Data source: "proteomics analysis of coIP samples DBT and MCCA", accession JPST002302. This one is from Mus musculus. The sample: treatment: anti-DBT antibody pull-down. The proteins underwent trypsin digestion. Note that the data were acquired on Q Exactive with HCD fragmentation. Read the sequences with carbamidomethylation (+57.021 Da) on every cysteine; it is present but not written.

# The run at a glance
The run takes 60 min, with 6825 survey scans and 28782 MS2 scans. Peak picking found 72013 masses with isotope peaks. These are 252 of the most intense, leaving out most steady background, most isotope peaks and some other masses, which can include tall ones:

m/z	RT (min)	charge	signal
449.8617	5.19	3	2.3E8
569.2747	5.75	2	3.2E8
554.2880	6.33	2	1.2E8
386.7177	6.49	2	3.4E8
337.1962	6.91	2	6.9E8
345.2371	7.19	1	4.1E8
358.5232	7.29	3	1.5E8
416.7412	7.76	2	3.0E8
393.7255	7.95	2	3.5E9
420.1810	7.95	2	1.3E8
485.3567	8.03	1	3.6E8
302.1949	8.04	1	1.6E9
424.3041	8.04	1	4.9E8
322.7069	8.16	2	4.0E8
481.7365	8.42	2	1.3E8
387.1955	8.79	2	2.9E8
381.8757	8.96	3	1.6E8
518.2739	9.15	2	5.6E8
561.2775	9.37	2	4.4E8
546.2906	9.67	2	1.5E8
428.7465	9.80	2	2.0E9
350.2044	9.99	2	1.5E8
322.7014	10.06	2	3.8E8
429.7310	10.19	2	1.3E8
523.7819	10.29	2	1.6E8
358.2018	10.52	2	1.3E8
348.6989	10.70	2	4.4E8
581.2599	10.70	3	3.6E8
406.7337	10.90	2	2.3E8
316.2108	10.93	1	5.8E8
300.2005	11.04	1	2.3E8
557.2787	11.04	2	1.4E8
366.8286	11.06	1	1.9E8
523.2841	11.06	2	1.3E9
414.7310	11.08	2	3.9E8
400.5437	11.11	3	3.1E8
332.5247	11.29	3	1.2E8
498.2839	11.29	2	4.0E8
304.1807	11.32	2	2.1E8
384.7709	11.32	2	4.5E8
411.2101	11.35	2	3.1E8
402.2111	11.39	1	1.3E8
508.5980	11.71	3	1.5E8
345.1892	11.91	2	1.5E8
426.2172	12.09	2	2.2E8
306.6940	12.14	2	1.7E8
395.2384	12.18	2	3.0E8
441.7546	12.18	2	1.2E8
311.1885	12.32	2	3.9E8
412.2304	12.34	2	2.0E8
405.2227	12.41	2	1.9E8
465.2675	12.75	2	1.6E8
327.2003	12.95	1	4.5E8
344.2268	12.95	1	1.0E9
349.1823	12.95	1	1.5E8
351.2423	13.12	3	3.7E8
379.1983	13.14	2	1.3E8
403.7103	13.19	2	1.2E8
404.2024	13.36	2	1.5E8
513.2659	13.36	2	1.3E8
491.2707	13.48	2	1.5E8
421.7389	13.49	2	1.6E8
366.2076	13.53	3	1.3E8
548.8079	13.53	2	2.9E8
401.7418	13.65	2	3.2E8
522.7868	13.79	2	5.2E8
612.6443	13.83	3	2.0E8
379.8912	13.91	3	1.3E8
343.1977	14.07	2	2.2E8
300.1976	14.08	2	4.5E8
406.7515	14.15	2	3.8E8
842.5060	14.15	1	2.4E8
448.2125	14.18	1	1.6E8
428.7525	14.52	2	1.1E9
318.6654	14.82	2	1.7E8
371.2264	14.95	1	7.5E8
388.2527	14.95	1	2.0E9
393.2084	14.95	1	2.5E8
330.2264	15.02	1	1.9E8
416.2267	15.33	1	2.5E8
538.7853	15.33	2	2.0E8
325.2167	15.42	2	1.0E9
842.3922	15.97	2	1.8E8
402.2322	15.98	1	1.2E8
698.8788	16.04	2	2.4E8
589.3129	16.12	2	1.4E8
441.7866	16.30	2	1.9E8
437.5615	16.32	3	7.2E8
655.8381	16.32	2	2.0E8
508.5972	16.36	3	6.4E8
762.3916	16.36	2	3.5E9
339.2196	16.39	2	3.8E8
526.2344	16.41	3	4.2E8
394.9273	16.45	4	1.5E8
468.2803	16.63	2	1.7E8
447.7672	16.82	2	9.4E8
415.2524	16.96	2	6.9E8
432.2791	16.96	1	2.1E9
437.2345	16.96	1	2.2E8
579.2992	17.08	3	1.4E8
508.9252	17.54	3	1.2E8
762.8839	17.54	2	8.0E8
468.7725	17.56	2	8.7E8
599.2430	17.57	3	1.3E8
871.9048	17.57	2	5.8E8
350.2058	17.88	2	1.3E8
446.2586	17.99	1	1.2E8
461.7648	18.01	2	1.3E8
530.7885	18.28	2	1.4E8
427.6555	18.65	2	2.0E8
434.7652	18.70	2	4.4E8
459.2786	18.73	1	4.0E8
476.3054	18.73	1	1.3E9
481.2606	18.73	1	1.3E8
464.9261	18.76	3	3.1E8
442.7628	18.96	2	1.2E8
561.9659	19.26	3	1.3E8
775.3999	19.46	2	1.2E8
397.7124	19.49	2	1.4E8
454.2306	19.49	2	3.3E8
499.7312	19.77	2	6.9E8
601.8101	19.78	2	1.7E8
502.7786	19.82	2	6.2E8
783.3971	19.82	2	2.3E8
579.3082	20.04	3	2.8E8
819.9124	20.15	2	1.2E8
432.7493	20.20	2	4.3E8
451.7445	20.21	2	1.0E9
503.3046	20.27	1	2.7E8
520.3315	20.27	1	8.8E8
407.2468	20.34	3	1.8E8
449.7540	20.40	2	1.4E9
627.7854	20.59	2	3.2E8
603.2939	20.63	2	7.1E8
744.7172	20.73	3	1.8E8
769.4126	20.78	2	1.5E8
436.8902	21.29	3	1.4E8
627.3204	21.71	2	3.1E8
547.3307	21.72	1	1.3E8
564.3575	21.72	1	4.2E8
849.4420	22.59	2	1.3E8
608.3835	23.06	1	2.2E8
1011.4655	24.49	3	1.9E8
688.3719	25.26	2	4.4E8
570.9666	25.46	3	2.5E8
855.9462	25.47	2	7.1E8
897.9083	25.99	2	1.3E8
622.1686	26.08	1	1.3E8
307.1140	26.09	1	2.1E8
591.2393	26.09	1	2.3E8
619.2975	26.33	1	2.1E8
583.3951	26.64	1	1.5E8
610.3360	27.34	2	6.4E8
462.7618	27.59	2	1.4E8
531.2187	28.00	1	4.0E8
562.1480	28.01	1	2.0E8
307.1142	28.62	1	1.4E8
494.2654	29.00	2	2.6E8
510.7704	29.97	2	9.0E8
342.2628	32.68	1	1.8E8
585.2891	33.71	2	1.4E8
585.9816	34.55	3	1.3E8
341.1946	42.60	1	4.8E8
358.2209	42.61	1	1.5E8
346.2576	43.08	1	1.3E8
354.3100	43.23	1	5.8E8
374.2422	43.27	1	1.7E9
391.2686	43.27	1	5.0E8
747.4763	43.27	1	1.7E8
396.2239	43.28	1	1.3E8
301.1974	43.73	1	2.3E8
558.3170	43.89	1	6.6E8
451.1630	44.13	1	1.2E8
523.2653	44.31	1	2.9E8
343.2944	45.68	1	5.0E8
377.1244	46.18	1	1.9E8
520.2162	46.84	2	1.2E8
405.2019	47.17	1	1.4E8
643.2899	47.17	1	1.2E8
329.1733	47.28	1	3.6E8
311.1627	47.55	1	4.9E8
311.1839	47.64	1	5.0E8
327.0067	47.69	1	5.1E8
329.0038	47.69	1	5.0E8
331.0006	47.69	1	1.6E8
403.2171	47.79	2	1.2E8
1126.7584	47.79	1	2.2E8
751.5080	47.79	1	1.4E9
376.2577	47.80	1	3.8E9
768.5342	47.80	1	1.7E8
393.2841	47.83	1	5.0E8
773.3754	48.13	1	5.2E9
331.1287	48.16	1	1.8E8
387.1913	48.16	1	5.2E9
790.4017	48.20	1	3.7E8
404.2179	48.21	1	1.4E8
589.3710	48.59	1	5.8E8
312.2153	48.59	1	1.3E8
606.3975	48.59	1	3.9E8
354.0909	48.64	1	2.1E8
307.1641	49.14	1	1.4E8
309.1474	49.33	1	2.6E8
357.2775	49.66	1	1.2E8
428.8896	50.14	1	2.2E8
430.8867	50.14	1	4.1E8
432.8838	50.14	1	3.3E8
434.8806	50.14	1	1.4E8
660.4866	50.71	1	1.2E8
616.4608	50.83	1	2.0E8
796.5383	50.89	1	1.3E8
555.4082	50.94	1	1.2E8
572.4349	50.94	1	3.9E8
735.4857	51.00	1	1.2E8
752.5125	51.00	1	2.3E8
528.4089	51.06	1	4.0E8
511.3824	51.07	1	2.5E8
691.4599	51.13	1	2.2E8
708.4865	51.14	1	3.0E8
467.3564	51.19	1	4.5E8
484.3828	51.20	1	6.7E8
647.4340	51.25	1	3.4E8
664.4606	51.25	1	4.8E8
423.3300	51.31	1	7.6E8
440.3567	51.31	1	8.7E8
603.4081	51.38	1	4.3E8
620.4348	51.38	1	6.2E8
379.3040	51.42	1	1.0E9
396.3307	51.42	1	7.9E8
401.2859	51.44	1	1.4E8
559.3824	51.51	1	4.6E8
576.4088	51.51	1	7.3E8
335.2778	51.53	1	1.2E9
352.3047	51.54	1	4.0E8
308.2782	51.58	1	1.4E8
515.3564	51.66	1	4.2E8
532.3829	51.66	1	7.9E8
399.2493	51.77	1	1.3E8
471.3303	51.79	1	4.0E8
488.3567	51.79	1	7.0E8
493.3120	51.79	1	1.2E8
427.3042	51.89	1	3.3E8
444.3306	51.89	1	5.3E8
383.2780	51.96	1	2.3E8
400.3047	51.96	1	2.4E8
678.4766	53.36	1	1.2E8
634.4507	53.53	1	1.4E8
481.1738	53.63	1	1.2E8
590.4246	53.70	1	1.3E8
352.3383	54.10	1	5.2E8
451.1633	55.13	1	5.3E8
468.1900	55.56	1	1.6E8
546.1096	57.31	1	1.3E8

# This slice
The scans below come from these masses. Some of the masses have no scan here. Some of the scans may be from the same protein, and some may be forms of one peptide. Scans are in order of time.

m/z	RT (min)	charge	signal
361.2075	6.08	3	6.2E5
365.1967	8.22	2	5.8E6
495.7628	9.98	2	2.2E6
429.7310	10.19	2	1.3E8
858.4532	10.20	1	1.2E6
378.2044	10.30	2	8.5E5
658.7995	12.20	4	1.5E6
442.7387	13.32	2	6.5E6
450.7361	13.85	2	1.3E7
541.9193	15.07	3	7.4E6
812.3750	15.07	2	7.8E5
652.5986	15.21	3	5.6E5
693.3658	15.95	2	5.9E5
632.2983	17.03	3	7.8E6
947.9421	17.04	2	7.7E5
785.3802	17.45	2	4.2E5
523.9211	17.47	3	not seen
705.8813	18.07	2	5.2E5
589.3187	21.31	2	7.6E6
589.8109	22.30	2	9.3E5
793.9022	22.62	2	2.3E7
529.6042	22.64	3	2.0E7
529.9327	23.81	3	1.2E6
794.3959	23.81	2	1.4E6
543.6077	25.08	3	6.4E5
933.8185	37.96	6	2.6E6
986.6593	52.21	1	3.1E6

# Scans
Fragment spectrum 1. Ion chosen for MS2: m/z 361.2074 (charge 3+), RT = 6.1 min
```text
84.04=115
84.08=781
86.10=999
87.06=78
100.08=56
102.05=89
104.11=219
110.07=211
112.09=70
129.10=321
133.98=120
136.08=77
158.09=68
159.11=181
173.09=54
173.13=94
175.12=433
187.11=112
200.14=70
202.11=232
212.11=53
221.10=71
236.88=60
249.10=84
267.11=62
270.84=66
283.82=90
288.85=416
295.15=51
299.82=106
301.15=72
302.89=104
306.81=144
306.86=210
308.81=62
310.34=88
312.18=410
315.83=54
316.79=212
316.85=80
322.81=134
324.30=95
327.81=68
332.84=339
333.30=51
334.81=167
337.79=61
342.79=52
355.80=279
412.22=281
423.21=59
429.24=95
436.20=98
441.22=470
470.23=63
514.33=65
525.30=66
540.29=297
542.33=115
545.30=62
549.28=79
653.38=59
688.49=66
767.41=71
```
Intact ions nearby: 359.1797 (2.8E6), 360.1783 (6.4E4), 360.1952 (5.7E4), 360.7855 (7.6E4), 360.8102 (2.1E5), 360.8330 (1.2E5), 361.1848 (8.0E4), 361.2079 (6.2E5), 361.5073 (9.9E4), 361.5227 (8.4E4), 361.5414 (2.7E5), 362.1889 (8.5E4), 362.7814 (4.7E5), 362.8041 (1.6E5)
Top candidate: KSVNIVEHR
How sure: confident
Close rivals: none found
Assigned peaks: E-18 immonium (84.04), K-17 immonium (84.08), L/I immonium (86.10), N immonium (87.06), E immonium (102.05), H immonium (110.07), R-17 immonium (112.09), y1-17 (158.09), y1 (175.12), y3-18^2+ (212.11), y2-17 (295.15), SVN internal (301.15), y2 (312.18), b4-17 (412.22), y3-18 (423.21), b4 (429.24), y3 (441.22), a5 (514.33), b5-17 (525.30), y4 (540.29), b5 (542.33), y5 (653.38), y6 (767.41)

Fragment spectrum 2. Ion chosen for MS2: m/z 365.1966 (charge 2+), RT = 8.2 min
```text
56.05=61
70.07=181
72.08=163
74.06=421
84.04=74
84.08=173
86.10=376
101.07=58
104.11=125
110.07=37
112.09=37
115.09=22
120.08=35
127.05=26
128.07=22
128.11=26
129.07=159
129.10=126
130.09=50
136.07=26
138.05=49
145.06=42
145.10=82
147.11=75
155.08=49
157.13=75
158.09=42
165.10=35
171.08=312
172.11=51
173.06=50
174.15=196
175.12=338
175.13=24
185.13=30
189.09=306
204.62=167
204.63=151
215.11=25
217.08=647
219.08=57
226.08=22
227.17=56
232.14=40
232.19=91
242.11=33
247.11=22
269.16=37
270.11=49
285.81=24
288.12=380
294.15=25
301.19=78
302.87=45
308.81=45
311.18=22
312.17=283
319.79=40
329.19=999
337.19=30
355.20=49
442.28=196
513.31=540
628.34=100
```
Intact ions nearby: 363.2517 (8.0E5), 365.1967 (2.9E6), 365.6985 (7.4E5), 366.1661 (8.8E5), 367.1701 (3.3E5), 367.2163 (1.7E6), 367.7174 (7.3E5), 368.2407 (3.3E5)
Top candidate: TDAIPGR
How sure: confident
Close rivals: none found
Assigned peaks: P immonium (70.07), a1 (74.06), L/I immonium (86.10), R-17 immonium (112.09), PG internal (155.08), AI-28 internal (157.13), y1-17 (158.09), y1 (175.12), AI internal (185.13), a2 (189.09), y2-17 (215.11), b2 (217.08), y2 (232.14), b3-18 (270.11), b3 (288.12), y3-18 (311.18), y3-17 (312.17), y3 (329.19), y4 (442.28), y5 (513.31), y6 (628.34)

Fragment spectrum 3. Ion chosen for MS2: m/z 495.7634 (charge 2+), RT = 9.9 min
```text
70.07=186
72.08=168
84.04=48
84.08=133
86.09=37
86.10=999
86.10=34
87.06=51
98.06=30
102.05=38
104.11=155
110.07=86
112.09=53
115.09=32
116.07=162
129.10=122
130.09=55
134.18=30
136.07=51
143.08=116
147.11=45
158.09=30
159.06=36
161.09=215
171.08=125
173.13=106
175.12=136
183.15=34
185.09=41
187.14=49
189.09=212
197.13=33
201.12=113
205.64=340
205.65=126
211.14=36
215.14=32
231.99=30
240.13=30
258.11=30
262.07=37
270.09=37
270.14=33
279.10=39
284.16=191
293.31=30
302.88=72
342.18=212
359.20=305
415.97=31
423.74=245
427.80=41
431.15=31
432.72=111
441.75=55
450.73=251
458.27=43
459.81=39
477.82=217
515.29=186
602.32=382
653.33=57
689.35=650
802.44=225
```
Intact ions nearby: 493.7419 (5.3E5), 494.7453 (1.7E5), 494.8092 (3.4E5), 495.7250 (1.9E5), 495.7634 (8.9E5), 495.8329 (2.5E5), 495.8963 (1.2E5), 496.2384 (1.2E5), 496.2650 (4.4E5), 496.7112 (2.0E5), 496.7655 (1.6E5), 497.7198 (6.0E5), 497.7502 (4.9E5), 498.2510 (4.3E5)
Top candidate: TSLSSVSPGR
How sure: confident
Close rivals: none found
Assigned peaks: P immonium (70.07), V immonium (72.08), L/I immonium (86.10), R-17 immonium (112.09), y1-17 (158.09), a2 (161.09), b2-18 (171.08), SL-28 internal (173.13), y1 (175.12), SP internal (185.09), b2 (189.09), SL internal (201.12), b3-18 (284.16), y5 (515.29), y6 (602.32), y7 (689.35), y8 (802.44)

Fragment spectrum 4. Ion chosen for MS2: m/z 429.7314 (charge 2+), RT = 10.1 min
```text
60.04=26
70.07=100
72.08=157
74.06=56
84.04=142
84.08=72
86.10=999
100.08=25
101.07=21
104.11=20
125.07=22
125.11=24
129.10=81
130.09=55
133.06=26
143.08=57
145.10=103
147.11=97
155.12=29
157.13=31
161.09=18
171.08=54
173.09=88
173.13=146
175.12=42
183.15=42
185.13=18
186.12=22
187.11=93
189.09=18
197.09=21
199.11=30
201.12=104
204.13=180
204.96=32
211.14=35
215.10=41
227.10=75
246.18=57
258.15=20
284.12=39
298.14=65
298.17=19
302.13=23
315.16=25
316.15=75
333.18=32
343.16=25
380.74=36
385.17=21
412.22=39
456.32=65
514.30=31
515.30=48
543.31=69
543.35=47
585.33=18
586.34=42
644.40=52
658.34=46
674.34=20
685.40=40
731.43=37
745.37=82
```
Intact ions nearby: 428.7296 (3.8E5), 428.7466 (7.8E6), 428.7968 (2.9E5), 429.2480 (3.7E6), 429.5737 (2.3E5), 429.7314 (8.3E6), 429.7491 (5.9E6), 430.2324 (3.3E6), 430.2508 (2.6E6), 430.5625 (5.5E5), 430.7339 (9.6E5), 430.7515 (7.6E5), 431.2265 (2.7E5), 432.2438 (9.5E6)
Top candidate: LSDIPEGK
How sure: confident
Close rivals: none found
Assigned peaks: S immonium (60.04), P immonium (70.07), E-18 immonium (84.04), K-17 immonium (84.08), L/I immonium (86.10), y1-18 (129.10), y1-17 (130.09), y1 (147.11), a2 (173.13), IP-28 internal (183.15), y2-18 (186.12), y2-17 (187.11), PE-28 internal (199.11), b2 (201.12), y2 (204.13), IP internal (211.14), PE internal (227.10), PEG internal (284.12), b3-18 (298.14), y3-18 (315.16), b3 (316.15), y3 (333.18), y4-18 (412.22), y5 (543.31), y6 (658.34), y7 (745.37)

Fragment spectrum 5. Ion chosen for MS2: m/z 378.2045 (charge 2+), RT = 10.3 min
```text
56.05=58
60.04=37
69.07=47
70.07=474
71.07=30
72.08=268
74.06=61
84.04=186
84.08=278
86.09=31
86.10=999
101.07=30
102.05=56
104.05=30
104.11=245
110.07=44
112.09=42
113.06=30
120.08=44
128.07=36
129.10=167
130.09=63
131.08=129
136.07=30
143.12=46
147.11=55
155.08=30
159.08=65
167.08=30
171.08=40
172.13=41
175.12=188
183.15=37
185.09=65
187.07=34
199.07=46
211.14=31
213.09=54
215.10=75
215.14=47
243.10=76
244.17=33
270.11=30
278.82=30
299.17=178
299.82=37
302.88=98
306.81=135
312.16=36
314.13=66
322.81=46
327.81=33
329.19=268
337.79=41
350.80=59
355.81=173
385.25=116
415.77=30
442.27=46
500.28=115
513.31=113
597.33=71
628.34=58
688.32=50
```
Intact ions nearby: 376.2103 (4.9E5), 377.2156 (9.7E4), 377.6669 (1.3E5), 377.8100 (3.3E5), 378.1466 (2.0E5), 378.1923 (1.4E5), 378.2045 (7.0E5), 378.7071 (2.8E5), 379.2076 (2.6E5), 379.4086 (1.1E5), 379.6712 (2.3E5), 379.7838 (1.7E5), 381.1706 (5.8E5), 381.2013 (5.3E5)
Against scan 2, this peptide measures about 26.02 Da heavier. Shared peaks include that scan's y1, y3, y4, y5 and y6. Moved by the same mass: that scan's b2 to 243.10, b3 to 314.13.
Top candidate: [Delta:H(2)C(2)]-TDAIPGR
How sure: fairly confident
Close rivals: none found
Assigned peaks: P immonium (70.07), T immonium (74.06), L/I immonium (86.10), R-17 immonium (112.09), b1 (128.07), y1 (175.12), a2 (215.10), b2 (243.10), y3-17 (312.16), b3 (314.13), y3 (329.19), y4 (442.27), y5 (513.31), y6 (628.34)

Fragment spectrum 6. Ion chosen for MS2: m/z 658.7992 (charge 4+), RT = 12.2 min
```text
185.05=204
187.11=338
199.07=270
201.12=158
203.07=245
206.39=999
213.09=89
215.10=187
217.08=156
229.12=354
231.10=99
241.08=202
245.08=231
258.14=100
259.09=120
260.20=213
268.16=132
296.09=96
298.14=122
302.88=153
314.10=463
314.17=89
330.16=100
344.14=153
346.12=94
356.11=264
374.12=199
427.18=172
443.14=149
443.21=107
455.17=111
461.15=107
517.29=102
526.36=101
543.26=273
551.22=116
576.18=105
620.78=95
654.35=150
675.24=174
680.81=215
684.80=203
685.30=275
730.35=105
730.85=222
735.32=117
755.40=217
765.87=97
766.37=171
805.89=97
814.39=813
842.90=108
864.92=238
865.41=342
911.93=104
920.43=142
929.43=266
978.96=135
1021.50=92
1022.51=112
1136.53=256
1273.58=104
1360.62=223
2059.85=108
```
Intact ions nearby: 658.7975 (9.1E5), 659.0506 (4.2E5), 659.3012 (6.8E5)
Top candidate: not identified

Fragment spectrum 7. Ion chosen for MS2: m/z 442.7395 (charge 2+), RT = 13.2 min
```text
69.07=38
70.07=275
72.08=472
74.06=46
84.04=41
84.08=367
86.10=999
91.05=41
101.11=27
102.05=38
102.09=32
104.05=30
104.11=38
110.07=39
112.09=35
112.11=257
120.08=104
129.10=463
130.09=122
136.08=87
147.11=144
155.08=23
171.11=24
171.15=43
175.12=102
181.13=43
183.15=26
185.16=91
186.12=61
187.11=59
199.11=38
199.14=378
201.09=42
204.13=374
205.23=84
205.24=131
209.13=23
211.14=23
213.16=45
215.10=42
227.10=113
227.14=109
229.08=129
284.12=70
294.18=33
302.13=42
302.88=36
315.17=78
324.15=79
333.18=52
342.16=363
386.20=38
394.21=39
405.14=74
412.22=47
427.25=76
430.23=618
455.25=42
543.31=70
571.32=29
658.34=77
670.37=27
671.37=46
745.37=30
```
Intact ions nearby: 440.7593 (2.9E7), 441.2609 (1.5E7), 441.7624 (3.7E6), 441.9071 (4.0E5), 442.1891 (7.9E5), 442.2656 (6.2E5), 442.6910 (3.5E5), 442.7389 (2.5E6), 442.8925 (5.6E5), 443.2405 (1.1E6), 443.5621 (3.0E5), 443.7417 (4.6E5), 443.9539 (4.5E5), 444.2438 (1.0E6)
Compared with scan 4, this peptide measures about 26.02 Da heavier. Recurring here: that scan's y1, y2, y3, y5, y6 and y7. Moved by the same mass: that scan's b2 to 227.14, b3 to 342.16.
Top candidate: [Delta:H(2)C(2)]-LSDIPEGK
How sure: fairly confident
Close rivals: none found
Assigned peaks: P immonium (70.07), E-18 immonium (84.04), K-17 immonium (84.08), L/I immonium (86.10), K immonium (101.11), E immonium (102.05), a1 (112.11), y1-18 (129.10), y1-17 (130.09), y1 (147.11), IP-28 internal (183.15), y2-18 (186.12), y2-17 (187.11), PE-28 internal (199.11), a2 (199.14), y2 (204.13), b2-18 (209.13), IP internal (211.14), PE internal (227.10), b2 (227.14), PEG internal (284.12), y3-18 (315.17), b3-18 (324.15), y3 (333.18), b3 (342.16), y4-18 (412.22), a4 (427.25), y4 (430.23), b4 (455.25), y5 (543.31), y6 (658.34), y7 (745.37)

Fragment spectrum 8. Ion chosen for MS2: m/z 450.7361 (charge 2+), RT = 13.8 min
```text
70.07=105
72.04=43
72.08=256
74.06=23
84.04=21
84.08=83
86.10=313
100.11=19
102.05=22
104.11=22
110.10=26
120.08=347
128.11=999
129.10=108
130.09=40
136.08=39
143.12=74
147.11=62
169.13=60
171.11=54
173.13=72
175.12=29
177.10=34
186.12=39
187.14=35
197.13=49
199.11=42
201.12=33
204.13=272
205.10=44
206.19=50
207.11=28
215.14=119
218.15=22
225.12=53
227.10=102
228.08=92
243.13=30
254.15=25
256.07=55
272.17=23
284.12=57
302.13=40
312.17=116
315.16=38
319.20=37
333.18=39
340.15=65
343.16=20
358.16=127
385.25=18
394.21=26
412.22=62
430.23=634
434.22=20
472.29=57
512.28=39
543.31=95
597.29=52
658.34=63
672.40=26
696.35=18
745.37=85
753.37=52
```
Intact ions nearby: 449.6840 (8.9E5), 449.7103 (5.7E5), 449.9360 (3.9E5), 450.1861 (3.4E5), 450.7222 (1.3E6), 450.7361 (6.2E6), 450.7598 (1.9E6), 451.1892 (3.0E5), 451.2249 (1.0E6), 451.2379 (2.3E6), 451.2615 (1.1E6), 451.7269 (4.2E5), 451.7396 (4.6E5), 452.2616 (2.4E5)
Against scan 4, the neutral mass is about 42.01 Da heavier. Recurring here: that scan's y1, y2, y3, y5, y6 and y7. Shifted by that mass: scan 4's b2 to 243.13, b3 to 358.16.
Top candidate: [Acetyl]-LSDIPEGK
How sure: fairly confident
Close rivals: none found
Assigned peaks: P immonium (70.07), E-18 immonium (84.04), K-17 immonium (84.08), L/I immonium (86.10), E immonium (102.05), a1 (128.11), y1-18 (129.10), y1-17 (130.09), y1 (147.11), y2-18 (186.12), PE-28 internal (199.11), y2 (204.13), a2 (215.14), b2-18 (225.12), PE internal (227.10), b2 (243.13), PEG internal (284.12), y3-18 (315.16), y3 (333.18), b3-18 (340.15), b3 (358.16), y4-18 (412.22), y4 (430.23), y5 (543.31), y6 (658.34), y7 (745.37)

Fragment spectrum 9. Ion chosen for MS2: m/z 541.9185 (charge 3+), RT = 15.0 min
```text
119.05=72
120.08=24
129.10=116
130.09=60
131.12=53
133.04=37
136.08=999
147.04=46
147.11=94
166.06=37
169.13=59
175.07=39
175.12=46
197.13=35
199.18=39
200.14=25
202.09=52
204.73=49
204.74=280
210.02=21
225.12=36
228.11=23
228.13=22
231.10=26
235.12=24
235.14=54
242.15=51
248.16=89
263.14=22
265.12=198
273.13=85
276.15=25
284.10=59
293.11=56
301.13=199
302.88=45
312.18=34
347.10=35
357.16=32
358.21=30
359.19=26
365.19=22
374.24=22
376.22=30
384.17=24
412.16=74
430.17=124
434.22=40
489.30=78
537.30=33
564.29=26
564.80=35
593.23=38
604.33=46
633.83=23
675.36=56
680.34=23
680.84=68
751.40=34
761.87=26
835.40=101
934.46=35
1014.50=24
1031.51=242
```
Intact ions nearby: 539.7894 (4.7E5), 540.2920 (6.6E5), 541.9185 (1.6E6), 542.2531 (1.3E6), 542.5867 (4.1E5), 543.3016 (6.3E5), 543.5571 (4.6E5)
Top candidate: YEYHPVCADLQTK
How sure: confident
Close rivals: none found
Assigned peaks: y1-18 (129.10), y1-17 (130.09), C(cam) immonium (133.04), Y immonium (136.08), y1 (147.11), PV-28 internal (169.13), PV internal (197.13), HP internal (235.12), LQ internal (242.15), y2 (248.16), a2 (265.12), YH-28 internal (273.13), b2 (293.11), YH internal (301.13), CAD internal (347.10), PVC internal (357.16), y3-18 (358.21), y3-17 (359.19), y3 (376.22), EYH-18 internal (412.16), EYH internal (430.17), y4 (489.30), b4 (593.23), y5 (604.33), y6 (675.36), y7 (835.40), y8 (934.46), y9-17 (1014.50), y9 (1031.51)

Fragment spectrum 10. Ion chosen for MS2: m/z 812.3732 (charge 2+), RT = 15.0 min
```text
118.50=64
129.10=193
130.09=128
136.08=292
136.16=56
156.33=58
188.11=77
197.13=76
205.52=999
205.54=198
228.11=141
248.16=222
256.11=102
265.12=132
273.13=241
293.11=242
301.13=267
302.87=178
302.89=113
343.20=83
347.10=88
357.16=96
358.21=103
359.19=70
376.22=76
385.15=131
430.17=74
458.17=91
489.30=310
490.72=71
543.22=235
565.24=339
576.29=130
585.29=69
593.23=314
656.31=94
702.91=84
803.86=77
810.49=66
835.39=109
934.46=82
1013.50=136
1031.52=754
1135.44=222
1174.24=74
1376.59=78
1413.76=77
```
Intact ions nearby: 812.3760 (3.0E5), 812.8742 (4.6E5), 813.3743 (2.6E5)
The same neutral mass as scan 9, in a different charge state and at about the same time. Shared peaks include scan 9's b2, b4, y2, y3, y4, y7, y8 and y9.
Top candidate: YEYHPVCADLQTK
How sure: confident
Close rivals: none found
Assigned peaks: y1-18 (129.10), y1-17 (130.09), Y immonium (136.08), PV internal (197.13), y2 (248.16), a2 (265.12), YH-28 internal (273.13), b2 (293.11), YH internal (301.13), LQT internal (343.20), CAD internal (347.10), PVC internal (357.16), y3-18 (358.21), y3-17 (359.19), y3 (376.22), EYH internal (430.17), y4 (489.30), PVCAD internal (543.22), a4 (565.24), b4 (593.23), PVCADL internal (656.31), p-17^2+ (803.86), y7 (835.39), y8 (934.46), y9-18 (1013.50), y9 (1031.52), b9 (1135.44), b11 (1376.59)

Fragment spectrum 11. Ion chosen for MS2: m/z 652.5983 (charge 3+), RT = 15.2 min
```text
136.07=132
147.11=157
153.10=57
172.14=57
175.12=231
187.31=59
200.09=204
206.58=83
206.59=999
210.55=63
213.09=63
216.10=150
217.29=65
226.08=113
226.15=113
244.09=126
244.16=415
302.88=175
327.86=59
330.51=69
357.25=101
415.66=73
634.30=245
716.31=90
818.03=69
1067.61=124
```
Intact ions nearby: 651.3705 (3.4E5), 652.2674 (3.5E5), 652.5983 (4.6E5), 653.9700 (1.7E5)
Top candidate: none found

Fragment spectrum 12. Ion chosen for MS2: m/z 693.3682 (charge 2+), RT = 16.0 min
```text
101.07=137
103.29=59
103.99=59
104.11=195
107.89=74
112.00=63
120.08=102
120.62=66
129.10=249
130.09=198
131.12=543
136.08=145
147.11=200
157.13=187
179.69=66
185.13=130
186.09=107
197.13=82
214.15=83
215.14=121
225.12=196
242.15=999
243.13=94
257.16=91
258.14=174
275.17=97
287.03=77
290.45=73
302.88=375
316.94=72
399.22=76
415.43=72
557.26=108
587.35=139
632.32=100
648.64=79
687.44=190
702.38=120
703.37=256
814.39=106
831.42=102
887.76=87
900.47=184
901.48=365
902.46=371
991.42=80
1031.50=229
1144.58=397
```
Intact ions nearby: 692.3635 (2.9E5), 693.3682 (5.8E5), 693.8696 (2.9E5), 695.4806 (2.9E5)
Top candidate: LQLEAQAQ[Deamidated]EVQK
How sure: fairly confident
Close rivals: none found
Assigned peaks: Q immonium (101.07), y1-18 (129.10), y1-17 (130.09), y1 (147.11), a2 (214.15), LE-28 internal (215.14), b2-17 (225.12), b2 (242.15), LE internal (243.13), y2-18 (257.16), y2-17 (258.14), y2 (275.17), y5 (632.32), y6 (703.37), y7-17 (814.39), y7 (831.42), y8 (902.46), y9 (1031.50), y10 (1144.58)

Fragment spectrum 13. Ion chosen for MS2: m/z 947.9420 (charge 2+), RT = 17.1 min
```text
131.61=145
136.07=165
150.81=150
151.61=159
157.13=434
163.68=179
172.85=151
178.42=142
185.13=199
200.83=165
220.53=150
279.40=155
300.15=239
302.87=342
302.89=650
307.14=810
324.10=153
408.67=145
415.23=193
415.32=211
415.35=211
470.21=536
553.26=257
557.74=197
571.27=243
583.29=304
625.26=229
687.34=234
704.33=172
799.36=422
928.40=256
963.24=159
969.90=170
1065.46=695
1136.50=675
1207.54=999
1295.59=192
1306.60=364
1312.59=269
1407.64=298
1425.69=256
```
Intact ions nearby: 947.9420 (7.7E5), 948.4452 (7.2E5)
Top candidate: ALDSTTVAAHESEIYCK
How sure: confident
Close rivals: none found
Assigned peaks: Y immonium (136.07), a2 (157.13), b2 (185.13), b3 (300.15), y2 (307.14), YC internal (324.10), y3 (470.21), b6-18 (571.27), y4 (583.29), y12^2+ (704.33), y6 (799.36), y7 (928.40), y8 (1065.46), y9 (1136.50), y10 (1207.54), y11 (1306.60), b13 (1312.59), y12 (1407.64), b14 (1425.69)

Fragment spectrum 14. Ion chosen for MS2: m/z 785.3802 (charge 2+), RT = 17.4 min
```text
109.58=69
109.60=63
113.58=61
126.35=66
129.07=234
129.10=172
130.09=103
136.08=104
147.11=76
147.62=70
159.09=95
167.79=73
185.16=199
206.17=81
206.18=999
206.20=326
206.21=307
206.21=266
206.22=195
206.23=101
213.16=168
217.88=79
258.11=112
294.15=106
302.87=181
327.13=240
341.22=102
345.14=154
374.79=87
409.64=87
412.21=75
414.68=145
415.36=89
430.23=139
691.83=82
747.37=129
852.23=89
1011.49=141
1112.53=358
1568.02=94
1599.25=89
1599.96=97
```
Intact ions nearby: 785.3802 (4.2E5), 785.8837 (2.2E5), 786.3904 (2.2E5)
Top candidate: GAESITTYTFNTHK
How sure: confident
Close rivals: none found
Assigned peaks: b2 (129.07), y1-18 (129.10), y1-17 (130.09), Y immonium (136.08), y1 (147.11), b3 (258.11), b4-18 (327.13), b4 (345.14), y6 (747.37), y8 (1011.49), y9 (1112.53)

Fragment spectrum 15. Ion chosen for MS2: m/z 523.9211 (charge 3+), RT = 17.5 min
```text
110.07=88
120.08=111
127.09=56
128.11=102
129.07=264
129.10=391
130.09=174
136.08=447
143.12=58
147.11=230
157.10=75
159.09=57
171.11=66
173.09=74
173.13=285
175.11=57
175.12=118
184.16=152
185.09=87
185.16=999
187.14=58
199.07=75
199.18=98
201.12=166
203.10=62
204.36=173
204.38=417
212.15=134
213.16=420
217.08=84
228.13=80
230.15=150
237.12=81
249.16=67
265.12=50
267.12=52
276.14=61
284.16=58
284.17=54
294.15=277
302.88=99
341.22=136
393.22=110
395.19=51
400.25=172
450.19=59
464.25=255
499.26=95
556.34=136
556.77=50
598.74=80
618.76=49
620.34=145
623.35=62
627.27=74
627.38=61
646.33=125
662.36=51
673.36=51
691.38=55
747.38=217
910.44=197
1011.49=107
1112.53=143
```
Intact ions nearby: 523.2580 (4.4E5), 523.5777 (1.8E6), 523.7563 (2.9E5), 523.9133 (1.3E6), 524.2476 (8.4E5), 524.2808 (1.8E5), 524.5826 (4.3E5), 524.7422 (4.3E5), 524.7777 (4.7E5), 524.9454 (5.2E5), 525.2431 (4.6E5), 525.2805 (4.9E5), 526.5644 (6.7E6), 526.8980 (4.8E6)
Same neutral mass as scan 14, in a different charge state and at about the same time. Recurring here: that scan's b2, y1, y6, y8 and y9.
Top candidate: GAESITTYTFNTHK
How sure: confident
Close rivals: none found
Assigned peaks: H immonium (110.07), F immonium (120.08), b2 (129.07), y1-18 (129.10), y1-17 (130.09), Y immonium (136.08), y1 (147.11), y2 (284.17), y4 (499.26), y9^2+ (556.77), y5 (646.33), y6 (747.38), y7 (910.44), y8 (1011.49), y9 (1112.53)

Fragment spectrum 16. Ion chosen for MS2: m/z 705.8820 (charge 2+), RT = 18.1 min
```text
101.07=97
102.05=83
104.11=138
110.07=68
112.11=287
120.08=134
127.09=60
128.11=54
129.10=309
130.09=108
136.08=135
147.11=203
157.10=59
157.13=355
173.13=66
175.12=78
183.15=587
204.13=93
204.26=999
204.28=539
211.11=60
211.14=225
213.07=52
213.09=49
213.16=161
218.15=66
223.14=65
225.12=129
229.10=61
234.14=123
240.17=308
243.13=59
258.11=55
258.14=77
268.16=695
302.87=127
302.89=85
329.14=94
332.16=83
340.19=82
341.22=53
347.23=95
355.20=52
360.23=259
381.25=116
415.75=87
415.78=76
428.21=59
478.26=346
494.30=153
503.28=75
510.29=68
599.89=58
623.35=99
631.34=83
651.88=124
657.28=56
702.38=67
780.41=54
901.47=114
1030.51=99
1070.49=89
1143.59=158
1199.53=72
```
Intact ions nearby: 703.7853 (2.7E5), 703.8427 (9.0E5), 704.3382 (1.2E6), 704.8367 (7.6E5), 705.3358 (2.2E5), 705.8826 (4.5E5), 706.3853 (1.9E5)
Top candidate: [Delta:H(2)C(2)]-LQLEAQAQEVQK
How sure: fairly confident
Close rivals: none found
Assigned peaks: Q immonium (101.07), E immonium (102.05), a1 (112.11), y1-18 (129.10), y1-17 (130.09), y1 (147.11), a2 (240.17), y2-17 (258.14), b2 (268.16), EAQ internal (329.14), b3 (381.25), AQEV internal (428.21), y4 (503.28), b4 (510.29), y5 (631.34), y6 (702.38), b7 (780.41), y8 (901.47), y9 (1030.51), y10 (1143.59)

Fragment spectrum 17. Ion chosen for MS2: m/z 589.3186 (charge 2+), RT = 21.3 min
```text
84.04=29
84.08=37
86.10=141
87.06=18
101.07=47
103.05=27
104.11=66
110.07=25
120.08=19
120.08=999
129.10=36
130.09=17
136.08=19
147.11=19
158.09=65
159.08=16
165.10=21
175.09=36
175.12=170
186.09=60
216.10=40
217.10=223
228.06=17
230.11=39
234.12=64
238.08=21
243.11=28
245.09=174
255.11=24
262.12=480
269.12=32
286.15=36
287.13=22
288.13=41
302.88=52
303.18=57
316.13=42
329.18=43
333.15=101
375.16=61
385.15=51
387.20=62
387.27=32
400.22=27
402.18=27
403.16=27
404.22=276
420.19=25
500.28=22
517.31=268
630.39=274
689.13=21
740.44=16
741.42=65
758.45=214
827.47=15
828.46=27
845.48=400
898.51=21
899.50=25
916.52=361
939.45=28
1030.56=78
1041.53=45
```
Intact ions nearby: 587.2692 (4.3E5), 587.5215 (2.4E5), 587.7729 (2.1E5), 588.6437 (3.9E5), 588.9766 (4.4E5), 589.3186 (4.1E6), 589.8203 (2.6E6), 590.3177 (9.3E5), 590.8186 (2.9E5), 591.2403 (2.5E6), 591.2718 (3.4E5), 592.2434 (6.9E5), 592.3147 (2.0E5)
Top candidate: FNASQLITQR
How sure: confident
Close rivals: none found
Assigned peaks: Q-17 immonium (84.04), L/I immonium (86.10), N immonium (87.06), Q immonium (101.07), F immonium (120.08), y1-17 (158.09), AS internal (159.08), y1 (175.12), NA internal (186.09), SQ internal (216.10), TQ internal (230.11), a2 (234.12), b2-17 (245.09), b2 (262.12), ASQ-18 internal (269.12), y2-17 (286.15), ASQ internal (287.13), y2 (303.18), b3-17 (316.13), SQL internal (329.18), b3 (333.15), y3-17 (387.20), ASQL internal (400.22), b4-18 (402.18), b4-17 (403.16), y3 (404.22), b4 (420.19), y4-17 (500.28), y4 (517.31), y5 (630.39), y6-18 (740.44), y6-17 (741.42), y6 (758.45), y7-18 (827.47), y7-17 (828.46), y7 (845.48), y8-18 (898.51), y8 (916.52), y9 (1030.56)

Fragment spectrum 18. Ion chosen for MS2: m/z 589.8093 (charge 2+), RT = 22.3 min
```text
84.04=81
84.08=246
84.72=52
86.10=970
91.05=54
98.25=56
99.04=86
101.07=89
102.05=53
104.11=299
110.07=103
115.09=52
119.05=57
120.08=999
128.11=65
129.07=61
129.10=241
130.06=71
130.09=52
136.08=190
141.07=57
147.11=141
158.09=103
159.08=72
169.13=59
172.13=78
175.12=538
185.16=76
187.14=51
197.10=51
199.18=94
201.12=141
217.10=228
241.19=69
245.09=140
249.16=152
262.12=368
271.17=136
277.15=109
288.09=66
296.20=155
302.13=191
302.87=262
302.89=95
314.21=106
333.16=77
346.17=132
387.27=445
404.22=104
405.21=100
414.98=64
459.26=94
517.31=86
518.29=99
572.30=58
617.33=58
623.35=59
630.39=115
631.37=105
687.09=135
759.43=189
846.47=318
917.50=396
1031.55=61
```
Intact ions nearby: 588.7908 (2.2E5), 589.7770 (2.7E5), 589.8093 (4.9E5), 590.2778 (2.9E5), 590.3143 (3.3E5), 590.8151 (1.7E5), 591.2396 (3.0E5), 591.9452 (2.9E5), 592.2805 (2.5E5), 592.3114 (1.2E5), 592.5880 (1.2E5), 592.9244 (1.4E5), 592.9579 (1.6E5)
Against scan 17, the neutral mass is about 0.98 Da heavier. Recurring here: that scan's b2, b3, y1, y3, y4 and y5. Moved by the same mass: that scan's y6 to 759.43, y7 to 846.47, y8 to 917.50, y9 to 1031.55.
Top candidate: FNASQ[Deamidated]LITQR
How sure: tentative
Close rivals: FNASQLITQ[Deamidated]R [tentative]
Assigned peaks (first sequence): Q-17 immonium (84.04), L/I immonium (86.10), Q immonium (101.07), F immonium (120.08), AS-18 internal (141.07), y1-17 (158.09), AS internal (159.08), y1 (175.12), b2-17 (245.09), b2 (262.12), b3 (333.16), y3 (404.22), y8^2+ (459.26), y4 (517.31), y5 (630.39), y6 (759.43), y7 (846.47), y8 (917.50), y9 (1031.55)

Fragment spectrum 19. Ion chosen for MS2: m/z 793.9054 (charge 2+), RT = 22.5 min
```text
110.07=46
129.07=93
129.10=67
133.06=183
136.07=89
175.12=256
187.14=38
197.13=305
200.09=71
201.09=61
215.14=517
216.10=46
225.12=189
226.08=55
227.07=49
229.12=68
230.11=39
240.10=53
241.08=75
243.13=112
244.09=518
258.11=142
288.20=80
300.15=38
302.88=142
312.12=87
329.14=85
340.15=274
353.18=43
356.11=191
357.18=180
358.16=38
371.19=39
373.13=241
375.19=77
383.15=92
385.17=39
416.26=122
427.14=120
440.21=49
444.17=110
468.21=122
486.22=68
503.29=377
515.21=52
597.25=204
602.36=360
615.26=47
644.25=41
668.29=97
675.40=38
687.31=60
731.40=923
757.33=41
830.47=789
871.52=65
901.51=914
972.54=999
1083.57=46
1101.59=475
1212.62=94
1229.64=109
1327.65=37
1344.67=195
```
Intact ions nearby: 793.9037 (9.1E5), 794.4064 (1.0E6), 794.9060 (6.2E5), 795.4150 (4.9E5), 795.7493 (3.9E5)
Top candidate: EIDQEAAVEVSQLR
How sure: confident
Close rivals: none found
Assigned peaks: y1 (175.12), EA internal (201.09), a2 (215.14), SQ internal (216.10), b2-18 (225.12), ID internal (229.12), QE-28 internal (230.11), QE-18 internal (240.10), b2 (243.13), DQ internal (244.09), QE internal (258.11), y2 (288.20), AVE internal (300.15), QEA internal (329.14), b3-18 (340.15), IDQ internal (357.18), b3 (358.16), EAAV internal (371.19), DQE internal (373.13), y3 (416.26), DQEA internal (444.17), b4-18 (468.21), b4 (486.22), y4 (503.29), b5-18 (597.25), y5 (602.36), b5 (615.26), b6-18 (668.29), y6 (731.40), b7 (757.33), y7 (830.47), y8 (901.51), y9 (972.54), y10-18 (1083.57), y10 (1101.59), y11-17 (1212.62), y11 (1229.64), y12-17 (1327.65), y12 (1344.67)

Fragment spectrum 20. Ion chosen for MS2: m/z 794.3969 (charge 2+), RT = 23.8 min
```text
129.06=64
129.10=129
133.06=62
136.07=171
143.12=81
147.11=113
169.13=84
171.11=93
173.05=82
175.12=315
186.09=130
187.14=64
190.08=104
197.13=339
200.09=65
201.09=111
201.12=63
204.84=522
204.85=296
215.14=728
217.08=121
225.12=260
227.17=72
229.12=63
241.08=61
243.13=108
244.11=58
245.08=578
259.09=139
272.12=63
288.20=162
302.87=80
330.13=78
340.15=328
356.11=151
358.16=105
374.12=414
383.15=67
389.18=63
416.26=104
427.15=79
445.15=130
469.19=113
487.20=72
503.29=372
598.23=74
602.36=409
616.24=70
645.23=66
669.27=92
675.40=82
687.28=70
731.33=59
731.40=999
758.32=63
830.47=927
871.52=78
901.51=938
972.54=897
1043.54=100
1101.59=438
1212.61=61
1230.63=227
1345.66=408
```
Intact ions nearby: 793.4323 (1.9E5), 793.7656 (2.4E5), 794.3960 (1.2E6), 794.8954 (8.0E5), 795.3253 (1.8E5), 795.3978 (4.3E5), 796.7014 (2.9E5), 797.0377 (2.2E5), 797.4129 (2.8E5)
Compared with scan 19, the neutral mass is about 0.98 Da heavier. The peaks in common include scan 19's y3, y4, y5, y6, y7, y8, y9 and y10. Shifted by that mass: that scan's b4 to 487.20, b5 to 616.24, b7 to 758.32, y11 to 1230.63, y12 to 1345.66.
Top candidate: EIDQ[Deamidated]EAAVEVSQLR
How sure: confident
Close rivals: none found
Assigned peaks: AV-28 internal (143.12), AV internal (171.11), y1 (175.12), EA internal (201.09), ID-28 internal (201.12), a2 (215.14), DQ[Deamidated]-28 internal (217.08), b2-18 (225.12), ID internal (229.12), Q[Deamidated]E-18 internal (241.08), b2 (243.13), DQ[Deamidated] internal (245.08), Q[Deamidated]E internal (259.09), EAA internal (272.12), y2 (288.20), Q[Deamidated]EA internal (330.13), b3-18 (340.15), DQ[Deamidated]E-18 internal (356.11), b3 (358.16), DQ[Deamidated]E internal (374.12), y3 (416.26), DQ[Deamidated]EA internal (445.15), b4-18 (469.19), b4 (487.20), y4 (503.29), b5-18 (598.23), y5 (602.36), b5 (616.24), b6-18 (669.27), b6 (687.28), y6 (731.40), b7 (758.32), y7 (830.47), y8 (901.51), y9 (972.54), y10 (1101.59), y11-18 (1212.61), y11 (1230.63), y12 (1345.66)

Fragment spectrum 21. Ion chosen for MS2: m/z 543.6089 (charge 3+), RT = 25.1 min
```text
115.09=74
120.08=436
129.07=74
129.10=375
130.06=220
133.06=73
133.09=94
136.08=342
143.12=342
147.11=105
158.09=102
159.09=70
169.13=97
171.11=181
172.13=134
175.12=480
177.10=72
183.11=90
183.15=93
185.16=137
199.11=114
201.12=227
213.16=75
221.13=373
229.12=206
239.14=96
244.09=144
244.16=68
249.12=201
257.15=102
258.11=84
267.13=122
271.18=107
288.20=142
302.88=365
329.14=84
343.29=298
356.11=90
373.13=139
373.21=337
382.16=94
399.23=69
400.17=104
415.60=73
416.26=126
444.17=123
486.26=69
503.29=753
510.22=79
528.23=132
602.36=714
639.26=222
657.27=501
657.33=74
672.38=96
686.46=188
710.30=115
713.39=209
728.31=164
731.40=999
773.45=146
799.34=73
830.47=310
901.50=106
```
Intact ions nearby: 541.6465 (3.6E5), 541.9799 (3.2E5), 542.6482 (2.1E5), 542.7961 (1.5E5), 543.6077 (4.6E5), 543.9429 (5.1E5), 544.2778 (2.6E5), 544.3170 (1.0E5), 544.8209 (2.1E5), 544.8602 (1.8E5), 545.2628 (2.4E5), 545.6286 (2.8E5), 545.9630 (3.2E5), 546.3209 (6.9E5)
Against scan 19, this peptide measures about 42.01 Da heavier. The peaks in common include scan 19's y1, y2, y3, y4, y5, y6, y7 and y8. Shifted by that mass: that scan's b3 to 400.17, b4 to 528.23, b5 to 657.27, b7 to 799.34.
Top candidate: [Acetyl]-EIDQEAAVEVSQLR
How sure: leaning
Close rivals: none found
Assigned peaks: AV-28 internal (143.12), y1-17 (158.09), AV internal (171.11), y1 (175.12), ID-28 internal (201.12), ID internal (229.12), DQ internal (244.09), a2 (257.15), QE internal (258.11), b2-18 (267.13), y2-17 (271.18), y2 (288.20), QEA internal (329.14), DQE internal (373.13), b3-18 (382.16), y3-17 (399.23), b3 (400.17), y3 (416.26), DQEA internal (444.17), y4-17 (486.26), y4 (503.29), b4-18 (510.22), b4 (528.23), y5 (602.36), b5-18 (639.26), b5 (657.27), b6-18 (710.30), y6-18 (713.39), b6 (728.31), y6 (731.40), b7 (799.34), y7 (830.47), y8 (901.50)

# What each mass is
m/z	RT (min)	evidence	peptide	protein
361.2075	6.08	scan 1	KSVNIVEHR	Tefm
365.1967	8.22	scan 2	TDAIPGR	Mtco2
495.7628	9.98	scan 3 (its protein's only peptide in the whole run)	TSLSSVSPGR	Topors (rests on one peptide)
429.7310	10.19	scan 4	LSDIPEGK	Uqcrfs1
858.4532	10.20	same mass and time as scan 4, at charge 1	LSDIPEGK	Uqcrfs1
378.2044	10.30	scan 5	[Delta:H(2)C(2)]-TDAIPGR	Mtco2
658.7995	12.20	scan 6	unknown	-
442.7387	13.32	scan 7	[Delta:H(2)C(2)]-LSDIPEGK	Uqcrfs1
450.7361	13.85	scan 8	[Acetyl]-LSDIPEGK	Uqcrfs1
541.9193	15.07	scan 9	YEYHPVCADLQTK	Chchd3
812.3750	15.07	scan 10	YEYHPVCADLQTK	Chchd3
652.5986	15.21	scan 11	unknown	-
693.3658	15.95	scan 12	LQLEAQAQ[Deamidated]EVQK	Mrps26
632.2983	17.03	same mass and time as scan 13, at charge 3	ALDSTTVAAHESEIYCK	Csrp3
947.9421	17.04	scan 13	ALDSTTVAAHESEIYCK	Csrp3
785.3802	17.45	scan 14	GAESITTYTFNTHK	Cenpv
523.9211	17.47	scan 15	GAESITTYTFNTHK	Cenpv
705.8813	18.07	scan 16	[Delta:H(2)C(2)]-LQLEAQAQEVQK	Mrps26
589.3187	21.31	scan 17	FNASQLITQR	Phb2
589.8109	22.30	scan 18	FNASQ[Deamidated]LITQR (site uncertain)	Phb2
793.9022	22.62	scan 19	EIDQEAAVEVSQLR	Uqcrfs1
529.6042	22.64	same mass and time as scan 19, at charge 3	EIDQEAAVEVSQLR	Uqcrfs1
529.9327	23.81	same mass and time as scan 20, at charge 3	EIDQ[Deamidated]EAAVEVSQLR	Uqcrfs1
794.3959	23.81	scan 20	EIDQ[Deamidated]EAAVEVSQLR	Uqcrfs1
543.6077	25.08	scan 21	[Acetyl]-EIDQEAAVEVSQLR (uncertain)	Uqcrfs1, if the peptide is right
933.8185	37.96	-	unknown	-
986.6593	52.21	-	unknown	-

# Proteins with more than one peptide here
- Scans 4, 7, 8, 19 and 20: 2 peptides of Cytochrome b-c1 complex subunit Rieske, mitochondrial (Uqcrfs1, Q9CR68). These scans cover residues 156-163 and 183-196 of its 274 residues. Scan 21 may belong here too.